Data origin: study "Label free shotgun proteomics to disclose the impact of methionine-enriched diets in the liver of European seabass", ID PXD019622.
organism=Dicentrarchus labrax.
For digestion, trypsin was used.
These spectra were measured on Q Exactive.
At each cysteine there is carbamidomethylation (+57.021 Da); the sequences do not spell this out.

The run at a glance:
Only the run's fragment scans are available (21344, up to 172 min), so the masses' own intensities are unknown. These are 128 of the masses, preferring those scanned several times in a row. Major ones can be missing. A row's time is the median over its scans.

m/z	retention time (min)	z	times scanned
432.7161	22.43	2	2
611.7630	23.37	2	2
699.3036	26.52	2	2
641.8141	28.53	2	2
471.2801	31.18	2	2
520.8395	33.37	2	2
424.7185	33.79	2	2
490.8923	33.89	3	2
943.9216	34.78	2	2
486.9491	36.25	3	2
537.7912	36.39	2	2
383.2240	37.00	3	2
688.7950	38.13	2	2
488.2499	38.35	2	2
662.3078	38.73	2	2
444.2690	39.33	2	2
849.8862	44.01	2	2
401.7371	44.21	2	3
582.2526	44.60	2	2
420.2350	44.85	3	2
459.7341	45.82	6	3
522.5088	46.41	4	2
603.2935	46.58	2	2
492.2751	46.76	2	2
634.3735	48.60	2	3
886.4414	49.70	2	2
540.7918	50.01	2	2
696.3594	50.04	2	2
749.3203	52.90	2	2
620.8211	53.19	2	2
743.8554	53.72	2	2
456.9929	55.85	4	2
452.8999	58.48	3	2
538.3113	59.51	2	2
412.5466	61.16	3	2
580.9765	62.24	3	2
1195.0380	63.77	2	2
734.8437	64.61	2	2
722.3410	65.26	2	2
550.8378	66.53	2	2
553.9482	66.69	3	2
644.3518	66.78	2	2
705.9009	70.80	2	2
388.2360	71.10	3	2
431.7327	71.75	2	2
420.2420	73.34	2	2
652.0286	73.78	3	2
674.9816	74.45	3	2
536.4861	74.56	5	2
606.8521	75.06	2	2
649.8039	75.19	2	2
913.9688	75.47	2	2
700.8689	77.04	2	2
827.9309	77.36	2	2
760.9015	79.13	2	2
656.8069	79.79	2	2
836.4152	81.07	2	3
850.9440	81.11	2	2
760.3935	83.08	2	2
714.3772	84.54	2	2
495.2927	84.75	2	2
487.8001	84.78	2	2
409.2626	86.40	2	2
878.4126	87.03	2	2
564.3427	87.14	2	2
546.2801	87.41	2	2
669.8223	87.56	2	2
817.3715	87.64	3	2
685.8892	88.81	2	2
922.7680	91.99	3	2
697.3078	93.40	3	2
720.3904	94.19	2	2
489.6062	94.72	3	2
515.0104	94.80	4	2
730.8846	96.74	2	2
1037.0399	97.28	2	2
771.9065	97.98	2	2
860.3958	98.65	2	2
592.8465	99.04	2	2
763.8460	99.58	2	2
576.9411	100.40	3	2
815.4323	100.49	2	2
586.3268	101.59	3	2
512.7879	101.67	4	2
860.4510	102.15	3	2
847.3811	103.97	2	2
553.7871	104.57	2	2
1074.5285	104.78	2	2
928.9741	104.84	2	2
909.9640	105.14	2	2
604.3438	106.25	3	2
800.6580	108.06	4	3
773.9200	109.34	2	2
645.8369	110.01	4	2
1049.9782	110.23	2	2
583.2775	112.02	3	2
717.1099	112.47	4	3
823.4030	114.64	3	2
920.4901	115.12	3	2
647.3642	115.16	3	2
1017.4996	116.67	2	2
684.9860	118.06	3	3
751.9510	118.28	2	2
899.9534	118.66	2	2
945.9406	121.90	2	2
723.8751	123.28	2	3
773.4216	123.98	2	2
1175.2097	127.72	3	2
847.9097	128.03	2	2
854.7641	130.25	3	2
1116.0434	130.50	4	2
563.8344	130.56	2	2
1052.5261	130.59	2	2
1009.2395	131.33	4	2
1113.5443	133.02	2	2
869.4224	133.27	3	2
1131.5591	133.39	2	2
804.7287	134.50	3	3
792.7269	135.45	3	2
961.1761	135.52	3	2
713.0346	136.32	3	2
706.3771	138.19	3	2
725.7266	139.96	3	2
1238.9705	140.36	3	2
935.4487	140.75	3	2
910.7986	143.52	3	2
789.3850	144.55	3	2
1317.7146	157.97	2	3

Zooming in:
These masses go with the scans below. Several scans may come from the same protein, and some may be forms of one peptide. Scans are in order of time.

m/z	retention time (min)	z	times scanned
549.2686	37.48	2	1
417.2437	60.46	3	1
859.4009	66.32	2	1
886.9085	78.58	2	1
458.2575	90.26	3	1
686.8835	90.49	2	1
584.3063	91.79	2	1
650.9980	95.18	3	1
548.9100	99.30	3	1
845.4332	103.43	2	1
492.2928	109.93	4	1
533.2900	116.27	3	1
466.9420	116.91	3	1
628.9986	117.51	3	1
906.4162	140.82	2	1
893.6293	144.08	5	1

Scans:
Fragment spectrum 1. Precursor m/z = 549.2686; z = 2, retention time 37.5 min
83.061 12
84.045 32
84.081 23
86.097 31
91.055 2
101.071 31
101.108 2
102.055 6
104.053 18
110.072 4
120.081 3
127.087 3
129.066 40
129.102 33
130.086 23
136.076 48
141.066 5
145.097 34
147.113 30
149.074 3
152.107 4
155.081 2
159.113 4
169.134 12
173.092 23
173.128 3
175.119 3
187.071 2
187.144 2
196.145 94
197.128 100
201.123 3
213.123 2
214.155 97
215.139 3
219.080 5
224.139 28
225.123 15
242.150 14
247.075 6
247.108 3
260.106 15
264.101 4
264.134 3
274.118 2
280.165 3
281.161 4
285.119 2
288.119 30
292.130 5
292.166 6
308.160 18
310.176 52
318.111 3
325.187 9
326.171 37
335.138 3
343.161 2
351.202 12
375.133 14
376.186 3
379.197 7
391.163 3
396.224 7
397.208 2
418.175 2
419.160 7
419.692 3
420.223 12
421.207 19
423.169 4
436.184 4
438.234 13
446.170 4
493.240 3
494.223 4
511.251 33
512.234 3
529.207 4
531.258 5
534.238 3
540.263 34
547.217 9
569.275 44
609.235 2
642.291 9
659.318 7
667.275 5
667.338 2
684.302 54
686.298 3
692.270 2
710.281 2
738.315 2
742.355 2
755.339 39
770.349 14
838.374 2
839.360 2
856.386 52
Proposed sequence: QITADMQYK 99%
From: ADP/ATP translocase (si:dkey-251i10.1, A0A8P4FVG4)
Assignments:
* 84.045 = immonium Q-NH3
* 84.081 = immonium K-NH3
* 86.097 = immonium L/I
* 101.071 = a1
* 101.108 = immonium K
* 104.053 = immonium M
* 129.102 = y1-H2O
* 130.086 = y1-NH3
* 136.076 = immonium Y
* 145.097 = internal-TA-CO
* 147.113 = y1
* 155.081 = internal-TA-H2O
* 173.092 = internal-TA
* 187.071 = internal-AD
* 187.144 = internal-IT-CO
* 197.128 = internal-IT-H2O
* 214.155 = a2
* 215.139 = internal-IT
* 219.080 = internal-DM-CO
* 224.139 = b2-H2O
* 225.123 = b2-NH3
* 242.150 = b2
* 247.075 = internal-DM
* 260.106 = internal-MQ
* 264.134 = internal-QY-CO
* 288.119 = internal-TAD
* 292.130 = internal-QY
* 292.166 = y2-H2O
* 310.176 = y2
* 318.111 = internal-ADM
* 325.187 = b3-H2O
* 326.171 = b3-NH3
* 375.133 = internal-DMQ
* 396.224 = b4-H2O
* 397.208 = b4-NH3
* 419.160 = internal-TADM
* 419.692 = y7-H2O²⁺
* 420.223 = y3-H2O
* 421.207 = y3-NH3
* 423.169 = internal-MQY
* 438.234 = y3
* 446.170 = internal-ADMQ
* 511.251 = b5-H2O
* 512.234 = b5-NH3
* 540.263 = precursor-H2O²⁺
* 569.275 = y4
* 642.291 = b6-H2O
* 667.275 = y5-NH3
* 684.302 = y5
* 738.315 = y6-NH3
* 755.339 = y6
* 770.349 = b7-H2O
* 838.374 = y7-H2O
* 839.360 = y7-NH3
* 856.386 = y7

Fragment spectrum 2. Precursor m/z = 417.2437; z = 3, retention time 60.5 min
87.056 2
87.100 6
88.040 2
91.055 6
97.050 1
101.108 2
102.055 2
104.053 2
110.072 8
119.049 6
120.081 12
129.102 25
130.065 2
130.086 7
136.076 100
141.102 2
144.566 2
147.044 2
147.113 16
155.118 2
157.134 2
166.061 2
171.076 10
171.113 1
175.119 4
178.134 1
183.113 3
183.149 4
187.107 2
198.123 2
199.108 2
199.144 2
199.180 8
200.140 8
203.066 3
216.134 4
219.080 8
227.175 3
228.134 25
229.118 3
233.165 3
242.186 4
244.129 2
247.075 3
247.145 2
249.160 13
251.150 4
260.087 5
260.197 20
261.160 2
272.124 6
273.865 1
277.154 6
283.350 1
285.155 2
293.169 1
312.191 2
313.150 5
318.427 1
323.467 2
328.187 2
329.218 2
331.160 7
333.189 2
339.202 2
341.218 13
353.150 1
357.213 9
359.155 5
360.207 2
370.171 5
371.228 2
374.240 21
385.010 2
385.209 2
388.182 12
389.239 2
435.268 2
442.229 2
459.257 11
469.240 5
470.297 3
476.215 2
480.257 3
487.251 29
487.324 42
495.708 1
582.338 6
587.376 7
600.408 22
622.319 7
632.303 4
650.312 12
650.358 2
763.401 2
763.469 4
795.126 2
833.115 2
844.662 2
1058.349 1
Proposed sequence: KSDGVYIINLK 99%
From: Small ribosomal subunit protein uS2 (rpsa, K7DWA9)
Assignments:
* 87.056 = immonium N
* 88.040 = immonium D
* 101.108 = a1
* 129.102 = y1-H2O
* 130.086 = y1-NH3
* 136.076 = immonium Y
* 147.113 = y1
* 198.123 = b2-H2O
* 199.108 = b2-NH3
* 199.180 = internal-II-CO
* 200.140 = internal-IN-CO
* 203.066 = internal-SD
* 216.134 = b2
* 227.175 = internal-II
* 228.134 = internal-IN
* 242.186 = y2-H2O
* 244.129 = b5²⁺
* 249.160 = internal-YI-CO
* 260.087 = internal-SDG
* 260.197 = y2
* 272.124 = internal-DGV
* 277.154 = internal-YI
* 313.150 = b3-H2O
* 331.160 = b3
* 341.218 = internal-IIN
* 357.213 = y3-NH3
* 359.155 = internal-SDGV
* 370.171 = b4-H2O
* 374.240 = y3
* 388.182 = b4
* 459.257 = a5
* 469.240 = b5-H2O
* 470.297 = y4-NH3
* 487.251 = b5
* 487.324 = y4
* 600.408 = y5
* 622.319 = a6
* 632.303 = b6-H2O
* 650.312 = b6
* 763.401 = b7
* 763.469 = y6

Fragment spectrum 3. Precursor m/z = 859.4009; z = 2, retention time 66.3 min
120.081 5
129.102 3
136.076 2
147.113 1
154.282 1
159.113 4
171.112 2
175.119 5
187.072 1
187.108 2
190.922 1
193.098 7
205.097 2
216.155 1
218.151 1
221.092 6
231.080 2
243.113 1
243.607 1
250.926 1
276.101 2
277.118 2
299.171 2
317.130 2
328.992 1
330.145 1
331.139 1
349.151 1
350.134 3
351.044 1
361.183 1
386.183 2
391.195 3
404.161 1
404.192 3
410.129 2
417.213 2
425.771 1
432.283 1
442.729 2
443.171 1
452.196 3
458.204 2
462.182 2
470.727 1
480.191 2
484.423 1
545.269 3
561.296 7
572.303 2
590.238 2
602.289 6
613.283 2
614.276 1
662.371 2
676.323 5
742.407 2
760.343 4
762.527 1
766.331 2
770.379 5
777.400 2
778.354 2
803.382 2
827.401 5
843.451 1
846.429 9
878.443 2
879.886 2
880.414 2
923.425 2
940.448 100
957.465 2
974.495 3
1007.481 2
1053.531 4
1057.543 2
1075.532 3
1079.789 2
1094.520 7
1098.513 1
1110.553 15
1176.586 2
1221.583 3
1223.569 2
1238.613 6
Proposed sequence: GFSGMQGLP[Oxidation]GPAGPSGER 99%
From: Collagen type I alpha 3 chain (COL1A3, E6ZHW3)
Assignments:
* 120.081 = immonium F
* 171.112 = internal-GL
* 175.119 = y1
* 187.072 = internal-GE
* 205.097 = b2
* 276.101 = internal-SGM
* 299.171 = internal-QGL
* 317.130 = internal-GMQ
* 331.139 = b4-H2O
* 349.151 = b4
* 361.183 = y3
* 404.161 = internal-SGMQ
* 452.196 = a5
* 462.182 = b5-H2O
* 470.727 = y10²⁺
* 480.191 = b5
* 545.269 = y5
* 590.238 = b6-H2O
* 602.289 = y6
* 676.323 = y14-H2O²⁺
* 760.343 = b8-H2O
* 770.379 = y8
* 778.354 = b8
* 827.401 = y9
* 923.425 = y10-NH3
* 940.448 = y10
* 1053.531 = y11
* 1098.513 = b12-H2O
* 1110.553 = y12
* 1221.583 = y13-NH3
* 1238.613 = y13
Likely also present: GYEFESETDTETIAK/2 at m/z 860.38, with y1 147.113, y2 218.151, b2 221.092, b3 350.134, y4 432.283, y6 662.371, y7 777.400, y8 878.443, y10 1094.520, y11 1223.569

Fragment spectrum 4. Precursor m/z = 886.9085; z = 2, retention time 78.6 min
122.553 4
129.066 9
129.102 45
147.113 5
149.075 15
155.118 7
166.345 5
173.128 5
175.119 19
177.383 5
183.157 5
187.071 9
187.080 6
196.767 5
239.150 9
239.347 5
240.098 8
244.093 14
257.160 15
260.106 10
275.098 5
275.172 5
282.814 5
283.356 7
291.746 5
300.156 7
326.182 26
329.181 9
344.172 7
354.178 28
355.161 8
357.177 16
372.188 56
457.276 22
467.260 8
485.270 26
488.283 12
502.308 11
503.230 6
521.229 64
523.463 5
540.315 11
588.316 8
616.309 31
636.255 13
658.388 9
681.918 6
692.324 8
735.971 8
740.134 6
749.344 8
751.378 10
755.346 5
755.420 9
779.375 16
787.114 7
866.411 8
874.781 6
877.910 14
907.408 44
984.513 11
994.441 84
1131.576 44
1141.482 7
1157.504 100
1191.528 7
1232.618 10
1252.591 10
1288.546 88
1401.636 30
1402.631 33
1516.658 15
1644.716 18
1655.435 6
Proposed sequence: KGADIMYSGTIDCWR 99%
From: ADP/ATP translocase (si:dkey-251i10.1, A0A8P4FVG4)
Assignments:
* 129.066 = internal-GA
* 175.119 = y1
* 187.071 = internal-AD
* 239.150 = b3-H2O
* 244.093 = internal-GAD
* 257.160 = b3
* 300.156 = internal-ADI
* 344.172 = y2-NH3
* 354.178 = b4-H2O
* 355.161 = b4-NH3
* 357.177 = internal-GADI
* 372.188 = b4
* 457.276 = a5
* 467.260 = b5-H2O
* 485.270 = b5
* 521.229 = y3
* 588.316 = a6
* 616.309 = b6
* 636.255 = y4
* 749.344 = y5
* 751.378 = a7
* 779.375 = b7
* 866.411 = b8
* 877.910 = precursor-H2O²⁺
* 907.408 = y7
* 994.441 = y8
* 1157.504 = y9
* 1252.591 = b12
* 1288.546 = y10
* 1401.636 = y11
* 1402.631 = y11+i
* 1516.658 = y12
* 1644.716 = y14

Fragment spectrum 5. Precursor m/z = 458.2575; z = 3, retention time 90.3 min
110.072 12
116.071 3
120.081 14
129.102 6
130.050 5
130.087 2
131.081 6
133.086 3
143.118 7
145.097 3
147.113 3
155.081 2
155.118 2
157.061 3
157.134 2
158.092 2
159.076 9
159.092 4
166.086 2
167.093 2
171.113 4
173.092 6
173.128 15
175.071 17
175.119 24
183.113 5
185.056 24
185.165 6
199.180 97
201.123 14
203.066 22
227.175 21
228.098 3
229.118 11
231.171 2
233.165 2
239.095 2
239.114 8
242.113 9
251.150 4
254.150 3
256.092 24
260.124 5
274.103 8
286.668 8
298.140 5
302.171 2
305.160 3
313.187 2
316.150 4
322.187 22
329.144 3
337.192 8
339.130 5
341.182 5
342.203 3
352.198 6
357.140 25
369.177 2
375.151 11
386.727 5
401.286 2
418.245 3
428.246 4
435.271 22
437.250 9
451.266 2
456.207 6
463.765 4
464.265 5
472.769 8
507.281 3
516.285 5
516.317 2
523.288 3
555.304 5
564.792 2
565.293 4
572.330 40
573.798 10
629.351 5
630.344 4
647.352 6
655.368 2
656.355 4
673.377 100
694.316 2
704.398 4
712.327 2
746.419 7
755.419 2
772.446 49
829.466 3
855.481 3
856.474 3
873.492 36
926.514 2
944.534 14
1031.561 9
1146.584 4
Proposed sequence: LLDSATVTHLFR 99%
From: Proteasome subunit alpha type (LOC127368311, A0A8P4GGS9)
Assignments:
* 110.072 = immonium H
* 120.081 = immonium F
* 131.081 = internal-SA-CO
* 145.097 = internal-AT-CO
* 155.081 = internal-AT-H2O
* 158.092 = y1-NH3
* 159.076 = internal-SA
* 173.092 = internal-AT
* 173.128 = internal-TV-CO
* 175.071 = internal-DS-CO
* 175.119 = y1
* 183.113 = internal-TV-H2O
* 185.056 = internal-DS-H2O
* 199.180 = a2
* 201.123 = internal-TV
* 203.066 = internal-DS
* 227.175 = b2
* 229.118 = internal-LD
* 239.114 = internal-TH
* 242.113 = internal-SAT-H2O
* 251.150 = internal-HL
* 256.092 = internal-DSA-H2O
* 260.124 = internal-SAT
* 274.103 = internal-DSA
* 286.668 = y4²⁺
* 298.140 = internal-LDS-H2O
* 302.171 = internal-TVT
* 305.160 = y2-NH3
* 316.150 = internal-LDS
* 322.187 = y2
* 337.192 = y5²⁺
* 342.203 = b3
* 352.198 = internal-THL
* 375.151 = internal-DSAT
* 386.727 = y6²⁺
* 418.245 = y3-NH3
* 428.246 = y7-H2O²⁺
* 435.271 = y3
* 437.250 = y7²⁺
* 451.266 = internal-VTHL
* 463.765 = y8-H2O²⁺
* 472.769 = y8²⁺
* 507.281 = y9-H2O²⁺
* 516.285 = y9²⁺
* 555.304 = y4-NH3
* 564.792 = y10-H2O²⁺
* 572.330 = y4
* 573.798 = y10²⁺
* 630.344 = y11²⁺
* 655.368 = y5-H2O
* 656.355 = y5-NH3
* 673.377 = y5
* 755.419 = y6-NH3
* 772.446 = y6
* 855.481 = y7-H2O
* 856.474 = y7-NH3
* 873.492 = y7
* 926.514 = y8-H2O
* 944.534 = y8
* 1031.561 = y9
* 1146.584 = y10
Likely also present: AVVMDLLR/2 at m/z 458.77, with b2 171.113, y3 401.286, y4 516.317, y5 647.352, y6 746.419

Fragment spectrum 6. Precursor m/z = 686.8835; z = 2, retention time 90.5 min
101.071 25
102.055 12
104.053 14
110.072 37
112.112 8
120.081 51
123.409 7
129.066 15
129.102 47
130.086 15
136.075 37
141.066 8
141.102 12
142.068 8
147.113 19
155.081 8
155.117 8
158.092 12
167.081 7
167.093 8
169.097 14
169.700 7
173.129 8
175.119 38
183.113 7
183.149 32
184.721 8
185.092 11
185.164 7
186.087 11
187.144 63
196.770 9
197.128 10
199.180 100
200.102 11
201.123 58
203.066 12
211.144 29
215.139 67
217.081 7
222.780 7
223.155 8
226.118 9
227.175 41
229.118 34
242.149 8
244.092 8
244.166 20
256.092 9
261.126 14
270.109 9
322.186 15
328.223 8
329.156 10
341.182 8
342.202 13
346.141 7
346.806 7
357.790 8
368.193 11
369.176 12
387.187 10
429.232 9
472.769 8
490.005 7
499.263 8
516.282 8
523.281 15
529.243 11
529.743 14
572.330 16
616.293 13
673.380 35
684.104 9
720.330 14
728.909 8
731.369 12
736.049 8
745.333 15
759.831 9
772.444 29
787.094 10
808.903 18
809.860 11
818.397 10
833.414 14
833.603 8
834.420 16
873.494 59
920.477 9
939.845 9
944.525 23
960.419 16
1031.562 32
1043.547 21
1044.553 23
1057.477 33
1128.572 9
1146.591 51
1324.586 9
The same neutral mass as scan 5, at another charge and at about the same time. Shared peaks include that scan's y5, y6, y7, y8, y8²⁺, y9, y9²⁺ and y10.
Proposed sequence: LLDSATVTHLFR 99%
From: Proteasome subunit alpha type (LOC127368311, A0A8P4GGS9)
Assignments:
* 110.072 = immonium H
* 120.081 = immonium F
* 158.092 = y1-NH3
* 175.119 = y1
* 199.180 = a2
* 227.175 = b2
* 322.186 = y2
* 342.202 = b3
* 387.187 = internal-LDSA
* 429.232 = b4
* 472.769 = y8²⁺
* 499.263 = internal-THLF
* 516.282 = y9²⁺
* 572.330 = y4
* 673.380 = y5
* 772.444 = y6
* 873.494 = y7
* 920.477 = b9-H2O
* 944.525 = y8
* 1031.562 = y9
* 1128.572 = y10-H2O
* 1146.591 = y10

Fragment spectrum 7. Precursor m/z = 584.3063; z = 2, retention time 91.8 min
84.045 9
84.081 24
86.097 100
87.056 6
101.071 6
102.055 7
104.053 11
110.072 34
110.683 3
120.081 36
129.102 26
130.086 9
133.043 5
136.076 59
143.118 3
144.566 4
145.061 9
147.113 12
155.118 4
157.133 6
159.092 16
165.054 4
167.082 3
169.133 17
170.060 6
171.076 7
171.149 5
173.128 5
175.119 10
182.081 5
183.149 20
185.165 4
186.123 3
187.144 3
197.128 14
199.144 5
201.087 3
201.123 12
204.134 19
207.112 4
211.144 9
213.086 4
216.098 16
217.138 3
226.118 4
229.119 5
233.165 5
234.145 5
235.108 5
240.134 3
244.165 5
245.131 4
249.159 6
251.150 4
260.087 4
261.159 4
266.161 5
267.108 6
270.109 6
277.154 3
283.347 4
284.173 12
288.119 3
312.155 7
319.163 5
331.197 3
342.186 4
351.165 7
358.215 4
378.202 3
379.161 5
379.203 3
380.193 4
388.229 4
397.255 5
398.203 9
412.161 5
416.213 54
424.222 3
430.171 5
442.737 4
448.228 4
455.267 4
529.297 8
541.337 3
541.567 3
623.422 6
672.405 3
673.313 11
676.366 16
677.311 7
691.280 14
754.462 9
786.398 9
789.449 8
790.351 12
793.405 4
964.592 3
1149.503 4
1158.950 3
Proposed sequence: SGAYLFLPDGK 99%
From: Alpha-mannosidase (man2a2, A0A8C4ESF3)
Assignments:
* 84.081 = immonium K-NH3
* 86.097 = immonium L/I
* 120.081 = immonium F
* 129.102 = y1-H2O
* 130.086 = y1-NH3
* 136.076 = immonium Y
* 145.061 = b2
* 147.113 = y1
* 186.123 = y2-H2O
* 204.134 = y2
* 216.098 = b3
* 270.109 = internal-PDG
* 319.163 = y3
* 351.165 = a4
* 358.215 = internal-FLP
* 379.161 = b4
* 398.203 = y4-H2O
* 416.213 = y4
* 424.222 = internal-YLF
* 529.297 = y5
* 676.366 = y6
* 789.449 = y7
Likely also present: KEAEASGLPIMLIIHK/3 at m/z 584.00, with y2 284.173, y3 397.255, y5 623.422, b7 673.313, y6 754.462, b8 786.398

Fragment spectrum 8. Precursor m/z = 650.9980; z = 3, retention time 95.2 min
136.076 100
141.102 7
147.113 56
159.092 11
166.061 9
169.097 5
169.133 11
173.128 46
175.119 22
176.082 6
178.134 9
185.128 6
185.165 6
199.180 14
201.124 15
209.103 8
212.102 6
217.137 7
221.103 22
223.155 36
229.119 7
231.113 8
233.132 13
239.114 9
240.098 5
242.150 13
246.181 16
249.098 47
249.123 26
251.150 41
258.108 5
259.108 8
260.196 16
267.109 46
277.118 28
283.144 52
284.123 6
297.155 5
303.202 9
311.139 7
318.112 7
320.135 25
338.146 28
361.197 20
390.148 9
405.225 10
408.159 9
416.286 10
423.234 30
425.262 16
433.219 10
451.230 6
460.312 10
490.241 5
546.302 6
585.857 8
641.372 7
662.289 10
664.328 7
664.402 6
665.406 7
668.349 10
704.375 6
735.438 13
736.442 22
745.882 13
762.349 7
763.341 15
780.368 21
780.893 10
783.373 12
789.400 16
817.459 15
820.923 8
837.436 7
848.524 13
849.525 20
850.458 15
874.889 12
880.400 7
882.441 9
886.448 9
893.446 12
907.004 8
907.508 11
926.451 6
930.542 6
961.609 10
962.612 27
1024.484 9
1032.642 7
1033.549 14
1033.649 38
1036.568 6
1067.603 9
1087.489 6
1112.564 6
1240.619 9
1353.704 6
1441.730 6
Proposed sequence: YFTDQTQHILNNMVVK 99%
From: Alpha-mannosidase (man2a2, A0A8C4ESF3)
Assignments:
* 136.076 = immonium Y
* 147.113 = y1
* 173.128 = y3²⁺
* 246.181 = y2
* 283.144 = a2
* 311.139 = b2
* 704.375 = y6
* 817.459 = y7
* 820.923 = y14²⁺
* 930.542 = y8
* 1067.603 = y9
Likely also present: EHALLAFTLGVK/2 at m/z 649.88, with b2 267.109, y3 303.202, b3 338.146, y4 416.286, b4 451.230, y6 664.402, y7 735.438, y8 848.524, y9 961.609, y10 1032.642

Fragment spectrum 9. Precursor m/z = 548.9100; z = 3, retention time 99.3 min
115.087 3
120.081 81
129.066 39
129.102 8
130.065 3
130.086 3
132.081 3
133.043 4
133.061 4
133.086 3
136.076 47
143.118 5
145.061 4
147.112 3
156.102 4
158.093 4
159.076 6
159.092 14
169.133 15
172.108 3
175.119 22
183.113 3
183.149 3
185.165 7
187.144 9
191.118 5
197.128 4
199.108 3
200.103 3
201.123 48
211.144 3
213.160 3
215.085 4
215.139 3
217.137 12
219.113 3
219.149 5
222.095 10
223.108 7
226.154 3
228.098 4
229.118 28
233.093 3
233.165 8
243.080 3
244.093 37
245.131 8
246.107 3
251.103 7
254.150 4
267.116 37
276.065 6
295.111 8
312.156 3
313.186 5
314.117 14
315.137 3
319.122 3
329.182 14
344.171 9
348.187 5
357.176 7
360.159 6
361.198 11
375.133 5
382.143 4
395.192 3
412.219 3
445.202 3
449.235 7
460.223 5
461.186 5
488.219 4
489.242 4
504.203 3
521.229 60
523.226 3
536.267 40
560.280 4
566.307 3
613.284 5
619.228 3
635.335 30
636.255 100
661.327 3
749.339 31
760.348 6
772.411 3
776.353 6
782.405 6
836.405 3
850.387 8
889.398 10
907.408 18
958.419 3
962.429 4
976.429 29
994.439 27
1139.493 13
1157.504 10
Compared with scan 4, the neutral mass is about 128.09 Da lighter. Shared peaks include scan 4's y1, y3, y4, y5, y7, y8 and y9. Moved by the same mass: that scan's b3 to 129.066 (b2 here), b4 to 244.093 (b3 here), b5 to 357.176 (b4 here), b6 to 488.219 (b5 here).
Proposed sequence: GADIMYSGTIDCWR 99%
From: ADP/ATP translocase (si:dkey-251i10.1, A0A8P4FVG4)
Assignments:
* 129.066 = b2
* 133.043 = immonium C(cam)
* 136.076 = immonium Y
* 145.061 = internal-SG
* 158.093 = y1-NH3
* 159.076 = internal-GT
* 159.092 = immonium W
* 175.119 = y1
* 187.144 = internal-TI-CO
* 197.128 = internal-TI-H2O
* 201.123 = internal-DI-CO
* 215.139 = internal-TI
* 217.137 = internal-IM-CO
* 223.108 = internal-YS-CO
* 228.098 = internal-SGT-H2O
* 229.118 = internal-DI
* 233.093 = internal-YS-H2O
* 244.093 = b3
* 245.131 = internal-IM
* 246.107 = internal-SGT
* 251.103 = internal-YS
* 267.116 = internal-MY-CO
* 276.065 = internal-DC
* 295.111 = internal-MY
* 329.182 = a4
* 344.171 = y2-NH3
* 357.176 = b4
* 360.159 = internal-DIM
* 361.198 = y2
* 382.143 = internal-MYS
* 445.202 = y7-H2O²⁺
* 460.223 = a5
* 488.219 = b5
* 504.203 = y3-NH3
* 521.229 = y3
* 523.226 = internal-DIMY
* 619.228 = y4-NH3
* 636.255 = y4
* 749.339 = y5
* 850.387 = y6
* 889.398 = y7-H2O
* 907.408 = y7
* 976.429 = y8-H2O
* 994.439 = y8
* 1139.493 = y9-H2O
* 1157.504 = y9

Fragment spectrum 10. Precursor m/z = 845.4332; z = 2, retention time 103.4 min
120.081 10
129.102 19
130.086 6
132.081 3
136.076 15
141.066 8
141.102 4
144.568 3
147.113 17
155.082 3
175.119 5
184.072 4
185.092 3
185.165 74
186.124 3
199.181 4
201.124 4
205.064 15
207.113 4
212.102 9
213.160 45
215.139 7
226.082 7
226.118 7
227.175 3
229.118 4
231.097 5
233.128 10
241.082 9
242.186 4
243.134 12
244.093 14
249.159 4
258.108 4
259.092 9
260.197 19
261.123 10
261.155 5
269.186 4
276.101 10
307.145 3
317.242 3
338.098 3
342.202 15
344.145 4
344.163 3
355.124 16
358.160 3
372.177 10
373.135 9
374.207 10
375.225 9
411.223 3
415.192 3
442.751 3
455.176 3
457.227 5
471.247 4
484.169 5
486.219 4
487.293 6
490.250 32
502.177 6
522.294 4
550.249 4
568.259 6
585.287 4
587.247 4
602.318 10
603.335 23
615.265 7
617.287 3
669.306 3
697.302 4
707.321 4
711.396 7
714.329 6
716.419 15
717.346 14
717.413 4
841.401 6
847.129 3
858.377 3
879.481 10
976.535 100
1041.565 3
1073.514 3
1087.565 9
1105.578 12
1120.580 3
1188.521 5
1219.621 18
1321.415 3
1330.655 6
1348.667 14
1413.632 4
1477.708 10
Proposed sequence: VLEENEPYLIDDLK 99%
From: PYD and CARD domain containing (pycard, A0A8P4KMA8)
Assignments:
* 129.102 = y1-H2O
* 130.086 = y1-NH3
* 136.076 = immonium Y
* 147.113 = y1
* 185.165 = a2
* 199.181 = internal-LI-CO
* 201.124 = internal-ID-CO
* 213.160 = b2
* 215.139 = internal-LE-CO
* 226.082 = internal-EN-H2O
* 227.175 = internal-LI
* 229.118 = internal-ID
* 231.097 = internal-EE-CO
* 233.128 = internal-PY-CO
* 241.082 = internal-EE-H2O
* 242.186 = y2-H2O
* 243.134 = internal-LE
* 244.093 = internal-EN
* 259.092 = internal-EE
* 260.197 = y2
* 261.123 = internal-PY
* 342.202 = b3
* 344.145 = internal-IDD
* 355.124 = internal-EEN-H2O
* 372.177 = internal-LEE
* 373.135 = internal-EEN
* 374.207 = internal-PYL
* 375.225 = y3
* 457.227 = internal-LIDD
* 471.247 = b4
* 486.219 = internal-LEEN
* 487.293 = internal-PYLI
* 490.250 = y4
* 502.177 = internal-EENE
* 568.259 = b5-NH3
* 585.287 = b5
* 602.318 = internal-PYLID
* 603.335 = y5
* 697.302 = b6-NH3
* 714.329 = b6
* 716.419 = y6
* 717.346 = internal-PYLIDD
* 879.481 = y7
* 976.535 = y8
* 1087.565 = y9-H2O
* 1105.578 = y9
* 1219.621 = y10
* 1330.655 = y11-H2O
* 1348.667 = y11
* 1413.632 = b12-NH3
* 1477.708 = y12

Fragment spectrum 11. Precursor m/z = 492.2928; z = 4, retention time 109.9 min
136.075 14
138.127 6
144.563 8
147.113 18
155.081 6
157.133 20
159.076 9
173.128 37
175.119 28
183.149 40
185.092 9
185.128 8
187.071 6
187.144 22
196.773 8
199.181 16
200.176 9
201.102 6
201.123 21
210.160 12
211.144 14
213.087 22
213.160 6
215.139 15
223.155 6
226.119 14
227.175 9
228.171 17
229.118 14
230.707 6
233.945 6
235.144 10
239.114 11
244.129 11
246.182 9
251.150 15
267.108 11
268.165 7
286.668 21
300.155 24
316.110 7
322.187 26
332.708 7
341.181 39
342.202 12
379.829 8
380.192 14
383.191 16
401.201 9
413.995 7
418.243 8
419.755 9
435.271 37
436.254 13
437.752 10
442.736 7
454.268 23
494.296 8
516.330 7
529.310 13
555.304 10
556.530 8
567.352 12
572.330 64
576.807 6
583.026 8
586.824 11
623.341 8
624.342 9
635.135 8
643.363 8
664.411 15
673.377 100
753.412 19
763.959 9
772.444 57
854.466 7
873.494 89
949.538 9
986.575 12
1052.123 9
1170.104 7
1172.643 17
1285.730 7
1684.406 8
Proposed sequence: KVPDKLLDALTVTHLFR 99%
From: a variant or close relative of Proteasome subunit alpha type (LOC127368311, A0A8P4GGS9)
Assignments:
* 157.133 = internal-AL-CO
* 159.076 = internal-DA-CO
* 173.128 = internal-TV-CO
* 175.119 = y1
* 185.092 = internal-PD-CO
* 185.128 = internal-AL
* 187.071 = internal-DA
* 187.144 = internal-LT-CO
* 199.181 = internal-LL-CO
* 200.176 = a2
* 201.123 = internal-TV
* 210.160 = b2-H2O
* 211.144 = b2-NH3
* 213.087 = internal-PD
* 215.139 = internal-LT
* 223.155 = internal-HL-CO
* 227.175 = internal-LL
* 228.171 = b2
* 229.118 = internal-LD
* 239.114 = internal-TH
* 244.129 = internal-DK
* 251.150 = internal-HL
* 286.668 = y4²⁺
* 300.155 = internal-LDA
* 322.187 = y2
* 332.708 = b6-NH3²⁺
* 341.181 = internal-PDK
* 342.202 = internal-LLD
* 401.201 = internal-DALT
* 418.243 = y3-NH3
* 435.271 = y3
* 454.268 = internal-PDKL
* 529.310 = y9²⁺
* 555.304 = y4-NH3
* 567.352 = internal-PDKLL
* 572.330 = y4
* 586.824 = y10²⁺
* 643.363 = y11²⁺
* 673.377 = y5
* 763.959 = y13²⁺
* 772.444 = y6
* 873.494 = y7
* 986.575 = y8
* 1172.643 = y10
* 1285.730 = y11

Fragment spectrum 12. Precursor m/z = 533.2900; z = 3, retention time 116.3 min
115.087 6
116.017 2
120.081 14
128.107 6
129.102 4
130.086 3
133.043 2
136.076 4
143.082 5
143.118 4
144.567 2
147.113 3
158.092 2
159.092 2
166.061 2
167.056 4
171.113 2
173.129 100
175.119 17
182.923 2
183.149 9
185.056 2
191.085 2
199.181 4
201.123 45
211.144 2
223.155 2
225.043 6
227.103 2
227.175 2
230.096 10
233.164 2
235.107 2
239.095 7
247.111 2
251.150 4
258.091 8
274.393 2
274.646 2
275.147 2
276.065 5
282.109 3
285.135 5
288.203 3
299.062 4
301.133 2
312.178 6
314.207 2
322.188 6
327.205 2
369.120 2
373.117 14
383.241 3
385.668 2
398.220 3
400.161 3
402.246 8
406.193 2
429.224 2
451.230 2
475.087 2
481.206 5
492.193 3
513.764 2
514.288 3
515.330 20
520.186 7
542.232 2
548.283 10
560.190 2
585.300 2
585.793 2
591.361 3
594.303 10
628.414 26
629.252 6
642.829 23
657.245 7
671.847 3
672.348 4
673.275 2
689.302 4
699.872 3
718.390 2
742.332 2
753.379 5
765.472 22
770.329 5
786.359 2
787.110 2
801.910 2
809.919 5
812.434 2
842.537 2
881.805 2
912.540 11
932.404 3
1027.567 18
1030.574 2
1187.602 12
Proposed sequence: SILPCDFHLLNLR 99%
From: Alpha-mannosidase (man2a2, A0A8C4ESF3)
Assignments:
* 120.081 = immonium F
* 133.043 = immonium C(cam)
* 158.092 = y1-NH3
* 173.129 = a2
* 175.119 = y1
* 183.149 = internal-LP-CO
* 199.181 = internal-IL-CO
* 201.123 = b2
* 211.144 = internal-LP
* 223.155 = internal-HL-CO
* 227.175 = internal-IL
* 230.096 = internal-PC-CO
* 251.150 = internal-HL
* 258.091 = internal-PC
* 276.065 = internal-CD
* 285.135 = internal-FH
* 288.203 = y2
* 314.207 = b3
* 373.117 = internal-PCD
* 383.241 = y6²⁺
* 398.220 = internal-FHL
* 400.161 = internal-DFH
* 402.246 = y3
* 514.288 = y8²⁺
* 515.330 = y4
* 520.186 = internal-PCDF
* 560.190 = internal-CDFH
* 585.300 = y9-H2O²⁺
* 585.793 = y9-NH3²⁺
* 594.303 = y9²⁺
* 628.414 = y5
* 642.829 = y10²⁺
* 657.245 = internal-PCDFH
* 765.472 = y6
* 770.329 = internal-PCDFHL
* 912.540 = y7
* 1027.567 = y8
* 1187.602 = y9

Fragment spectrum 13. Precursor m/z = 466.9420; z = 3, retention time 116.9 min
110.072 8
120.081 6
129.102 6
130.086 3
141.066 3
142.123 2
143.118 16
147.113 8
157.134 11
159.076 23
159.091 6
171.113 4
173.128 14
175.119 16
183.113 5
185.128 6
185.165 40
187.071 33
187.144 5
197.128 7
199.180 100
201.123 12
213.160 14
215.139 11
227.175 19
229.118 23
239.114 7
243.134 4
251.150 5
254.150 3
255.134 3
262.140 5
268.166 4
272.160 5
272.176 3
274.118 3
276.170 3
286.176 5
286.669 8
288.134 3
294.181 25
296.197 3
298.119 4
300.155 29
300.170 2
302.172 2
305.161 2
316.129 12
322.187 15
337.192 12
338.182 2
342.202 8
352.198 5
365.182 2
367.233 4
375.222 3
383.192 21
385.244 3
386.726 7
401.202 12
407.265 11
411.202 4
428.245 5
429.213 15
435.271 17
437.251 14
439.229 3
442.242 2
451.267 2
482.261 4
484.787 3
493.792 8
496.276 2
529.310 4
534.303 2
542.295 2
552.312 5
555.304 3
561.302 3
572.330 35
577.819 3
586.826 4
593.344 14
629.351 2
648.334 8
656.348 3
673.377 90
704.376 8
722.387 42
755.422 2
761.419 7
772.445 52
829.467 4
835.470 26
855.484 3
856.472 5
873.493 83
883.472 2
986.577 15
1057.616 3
Against scan 11, the neutral mass is about 567.34 Da lighter. Shared peaks include that scan's y4, y4²⁺, y5, y6, y7, y8, y9²⁺ and y10²⁺.
Proposed sequence: LLDALTVTHLFR 99%
From: a variant or close relative of Proteasome subunit alpha type (LOC127368311, A0A8P4GGS9)
Assignments:
* 110.072 = immonium H
* 120.081 = immonium F
* 157.134 = internal-AL-CO
* 159.076 = internal-DA-CO
* 173.128 = internal-TV-CO
* 175.119 = y1
* 183.113 = internal-TV-H2O
* 185.128 = internal-AL
* 187.071 = internal-DA
* 187.144 = internal-LT-CO
* 197.128 = internal-LT-H2O
* 199.180 = a2
* 201.123 = internal-TV
* 215.139 = internal-LT
* 227.175 = b2
* 229.118 = internal-LD
* 239.114 = internal-TH
* 251.150 = internal-HL
* 268.166 = internal-ALT-H2O
* 286.176 = internal-ALT
* 286.669 = y4²⁺
* 300.155 = internal-LDA
* 302.172 = internal-TVT
* 305.161 = y2-NH3
* 322.187 = y2
* 337.192 = y5²⁺
* 338.182 = internal-VTH
* 342.202 = b3
* 352.198 = internal-THL
* 385.244 = internal-ALTV
* 386.726 = y6²⁺
* 401.202 = internal-DALT
* 428.245 = y7-H2O²⁺
* 435.271 = y3
* 437.251 = y7²⁺
* 439.229 = internal-TVTH
* 451.267 = internal-VTHL
* 484.787 = y8-H2O²⁺
* 493.792 = y8²⁺
* 529.310 = y9²⁺
* 555.304 = y4-NH3
* 572.330 = y4
* 577.819 = y10-H2O²⁺
* 586.826 = y10²⁺
* 656.348 = y5-NH3
* 673.377 = y5
* 755.422 = y6-NH3
* 772.445 = y6
* 855.484 = y7-H2O
* 856.472 = y7-NH3
* 873.493 = y7
* 986.577 = y8
* 1057.616 = y9
Likely also present: VLEWIFK/2 at m/z 467.77, with y1 147.113, b2 213.160, y2 294.181, y3 407.265, y4 593.344, y5 722.387, y6 835.470

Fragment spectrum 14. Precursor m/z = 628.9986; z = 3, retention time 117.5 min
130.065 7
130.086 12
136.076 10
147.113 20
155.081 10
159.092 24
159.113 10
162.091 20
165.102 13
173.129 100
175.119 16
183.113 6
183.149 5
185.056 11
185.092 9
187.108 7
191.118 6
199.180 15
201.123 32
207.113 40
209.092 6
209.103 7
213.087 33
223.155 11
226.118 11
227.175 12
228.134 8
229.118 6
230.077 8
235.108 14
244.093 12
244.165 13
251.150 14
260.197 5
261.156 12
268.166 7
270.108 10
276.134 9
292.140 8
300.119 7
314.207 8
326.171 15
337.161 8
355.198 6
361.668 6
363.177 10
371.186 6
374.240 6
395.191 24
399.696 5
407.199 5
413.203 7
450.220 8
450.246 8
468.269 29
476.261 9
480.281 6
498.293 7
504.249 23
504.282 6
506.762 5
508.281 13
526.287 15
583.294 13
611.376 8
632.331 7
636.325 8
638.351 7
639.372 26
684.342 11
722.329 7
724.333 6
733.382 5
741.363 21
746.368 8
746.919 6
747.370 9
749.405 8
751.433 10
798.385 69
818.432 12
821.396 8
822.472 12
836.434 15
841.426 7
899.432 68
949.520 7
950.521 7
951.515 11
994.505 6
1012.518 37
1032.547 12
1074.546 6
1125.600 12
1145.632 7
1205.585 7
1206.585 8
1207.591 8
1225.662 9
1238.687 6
Proposed sequence: FSPDLSLLLTGGTDGHVR 99%
From: Prolactin regulatory element binding (preb, A0A8C4NTS5)
Assignments:
* 175.119 = y1
* 207.113 = a2
* 235.108 = b2
* 300.119 = internal-SPD
* 314.207 = internal-LSL
* 326.171 = internal-PDL
* 371.186 = y7²⁺
* 399.696 = y8²⁺
* 413.203 = internal-SPDL
* 450.220 = y9²⁺
* 468.269 = y4
* 506.762 = y10²⁺
* 526.287 = internal-PDLSL
* 583.294 = y5
* 639.372 = internal-PDLSLL
* 684.342 = y6
* 724.333 = y7-NH3
* 741.363 = y7
* 798.385 = y8
* 899.432 = y9
* 994.505 = y10-H2O
* 1012.518 = y10
* 1125.600 = y11
* 1238.687 = y12

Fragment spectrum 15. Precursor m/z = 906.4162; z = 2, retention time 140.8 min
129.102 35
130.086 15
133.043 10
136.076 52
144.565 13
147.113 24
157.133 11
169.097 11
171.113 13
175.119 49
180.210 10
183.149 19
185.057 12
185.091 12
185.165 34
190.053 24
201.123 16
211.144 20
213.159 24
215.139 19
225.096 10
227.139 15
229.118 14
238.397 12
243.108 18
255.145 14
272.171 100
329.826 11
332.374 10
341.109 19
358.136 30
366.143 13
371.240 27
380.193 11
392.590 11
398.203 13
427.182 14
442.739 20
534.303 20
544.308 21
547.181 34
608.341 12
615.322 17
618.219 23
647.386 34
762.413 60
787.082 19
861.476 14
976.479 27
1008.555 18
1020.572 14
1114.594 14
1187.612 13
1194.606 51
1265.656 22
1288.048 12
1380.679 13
Proposed sequence: unassigned

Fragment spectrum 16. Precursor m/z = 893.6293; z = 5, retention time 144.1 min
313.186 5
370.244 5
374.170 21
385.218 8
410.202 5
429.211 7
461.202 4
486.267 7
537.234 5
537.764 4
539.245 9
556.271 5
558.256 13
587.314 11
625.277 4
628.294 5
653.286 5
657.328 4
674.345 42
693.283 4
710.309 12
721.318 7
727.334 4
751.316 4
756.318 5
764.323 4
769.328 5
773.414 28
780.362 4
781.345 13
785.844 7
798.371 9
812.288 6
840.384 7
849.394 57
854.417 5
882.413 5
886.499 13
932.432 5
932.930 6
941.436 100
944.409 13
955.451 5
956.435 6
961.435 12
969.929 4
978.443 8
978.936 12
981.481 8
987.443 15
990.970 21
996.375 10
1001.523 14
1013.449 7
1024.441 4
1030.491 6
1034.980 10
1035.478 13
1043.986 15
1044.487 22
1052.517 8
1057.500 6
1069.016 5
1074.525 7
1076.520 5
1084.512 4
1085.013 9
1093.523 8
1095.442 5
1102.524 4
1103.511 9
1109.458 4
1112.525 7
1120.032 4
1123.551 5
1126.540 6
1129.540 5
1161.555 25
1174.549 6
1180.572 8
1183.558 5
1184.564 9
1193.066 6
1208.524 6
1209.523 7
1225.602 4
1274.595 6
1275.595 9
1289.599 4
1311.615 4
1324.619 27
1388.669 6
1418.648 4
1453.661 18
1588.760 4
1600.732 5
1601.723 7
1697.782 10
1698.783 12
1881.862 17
Proposed sequence: no peptide assigned

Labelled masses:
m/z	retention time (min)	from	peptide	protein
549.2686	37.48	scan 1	QITADMQYK	si:dkey-251i10.1
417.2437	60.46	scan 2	KSDGVYIINLK	rpsa
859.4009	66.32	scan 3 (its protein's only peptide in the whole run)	GFSGMQGLP[Oxidation]GPAGPSGER	COL1A3 (rests on one peptide)
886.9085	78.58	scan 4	KGADIMYSGTIDCWR	si:dkey-251i10.1
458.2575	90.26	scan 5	LLDSATVTHLFR	Proteasome subunit alpha type (A0A8P4GGS9)
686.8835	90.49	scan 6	LLDSATVTHLFR	Proteasome subunit alpha type (A0A8P4GGS9)
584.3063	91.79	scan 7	SGAYLFLPDGK	man2a2
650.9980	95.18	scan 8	YFTDQTQHILNNMVVK	man2a2
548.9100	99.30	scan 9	GADIMYSGTIDCWR	si:dkey-251i10.1
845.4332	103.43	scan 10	VLEENEPYLIDDLK	pycard
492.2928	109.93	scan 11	KVPDKLLDALTVTHLFR	a variant or close relative of Proteasome subunit alpha type (A0A8P4GGS9)
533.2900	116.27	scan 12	SILPCDFHLLNLR	man2a2
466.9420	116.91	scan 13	LLDALTVTHLFR	a variant or close relative of Proteasome subunit alpha type (A0A8P4GGS9)
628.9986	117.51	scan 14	FSPDLSLLLTGGTDGHVR	preb
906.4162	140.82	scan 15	unlabelled	-
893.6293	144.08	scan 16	unlabelled	-

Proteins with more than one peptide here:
- Scans 1, 4 and 9: 3 peptides of ADP/ATP translocase (si:dkey-251i10.1, A0A8P4FVG4). These scans cover residues 46-54 and 247-261 of its 300 residues.
- Scans 5, 6, 11 and 13: 3 peptides of Proteasome subunit alpha type (LOC127368311, A0A8P4GGS9) or of its close relatives.
- Scans 7, 8 and 12: 3 peptides of Alpha-mannosidase (man2a2, A0A8C4ESF3). These scans cover residues 187-202, 812-822 and 1047-1059 of its 1152 residues.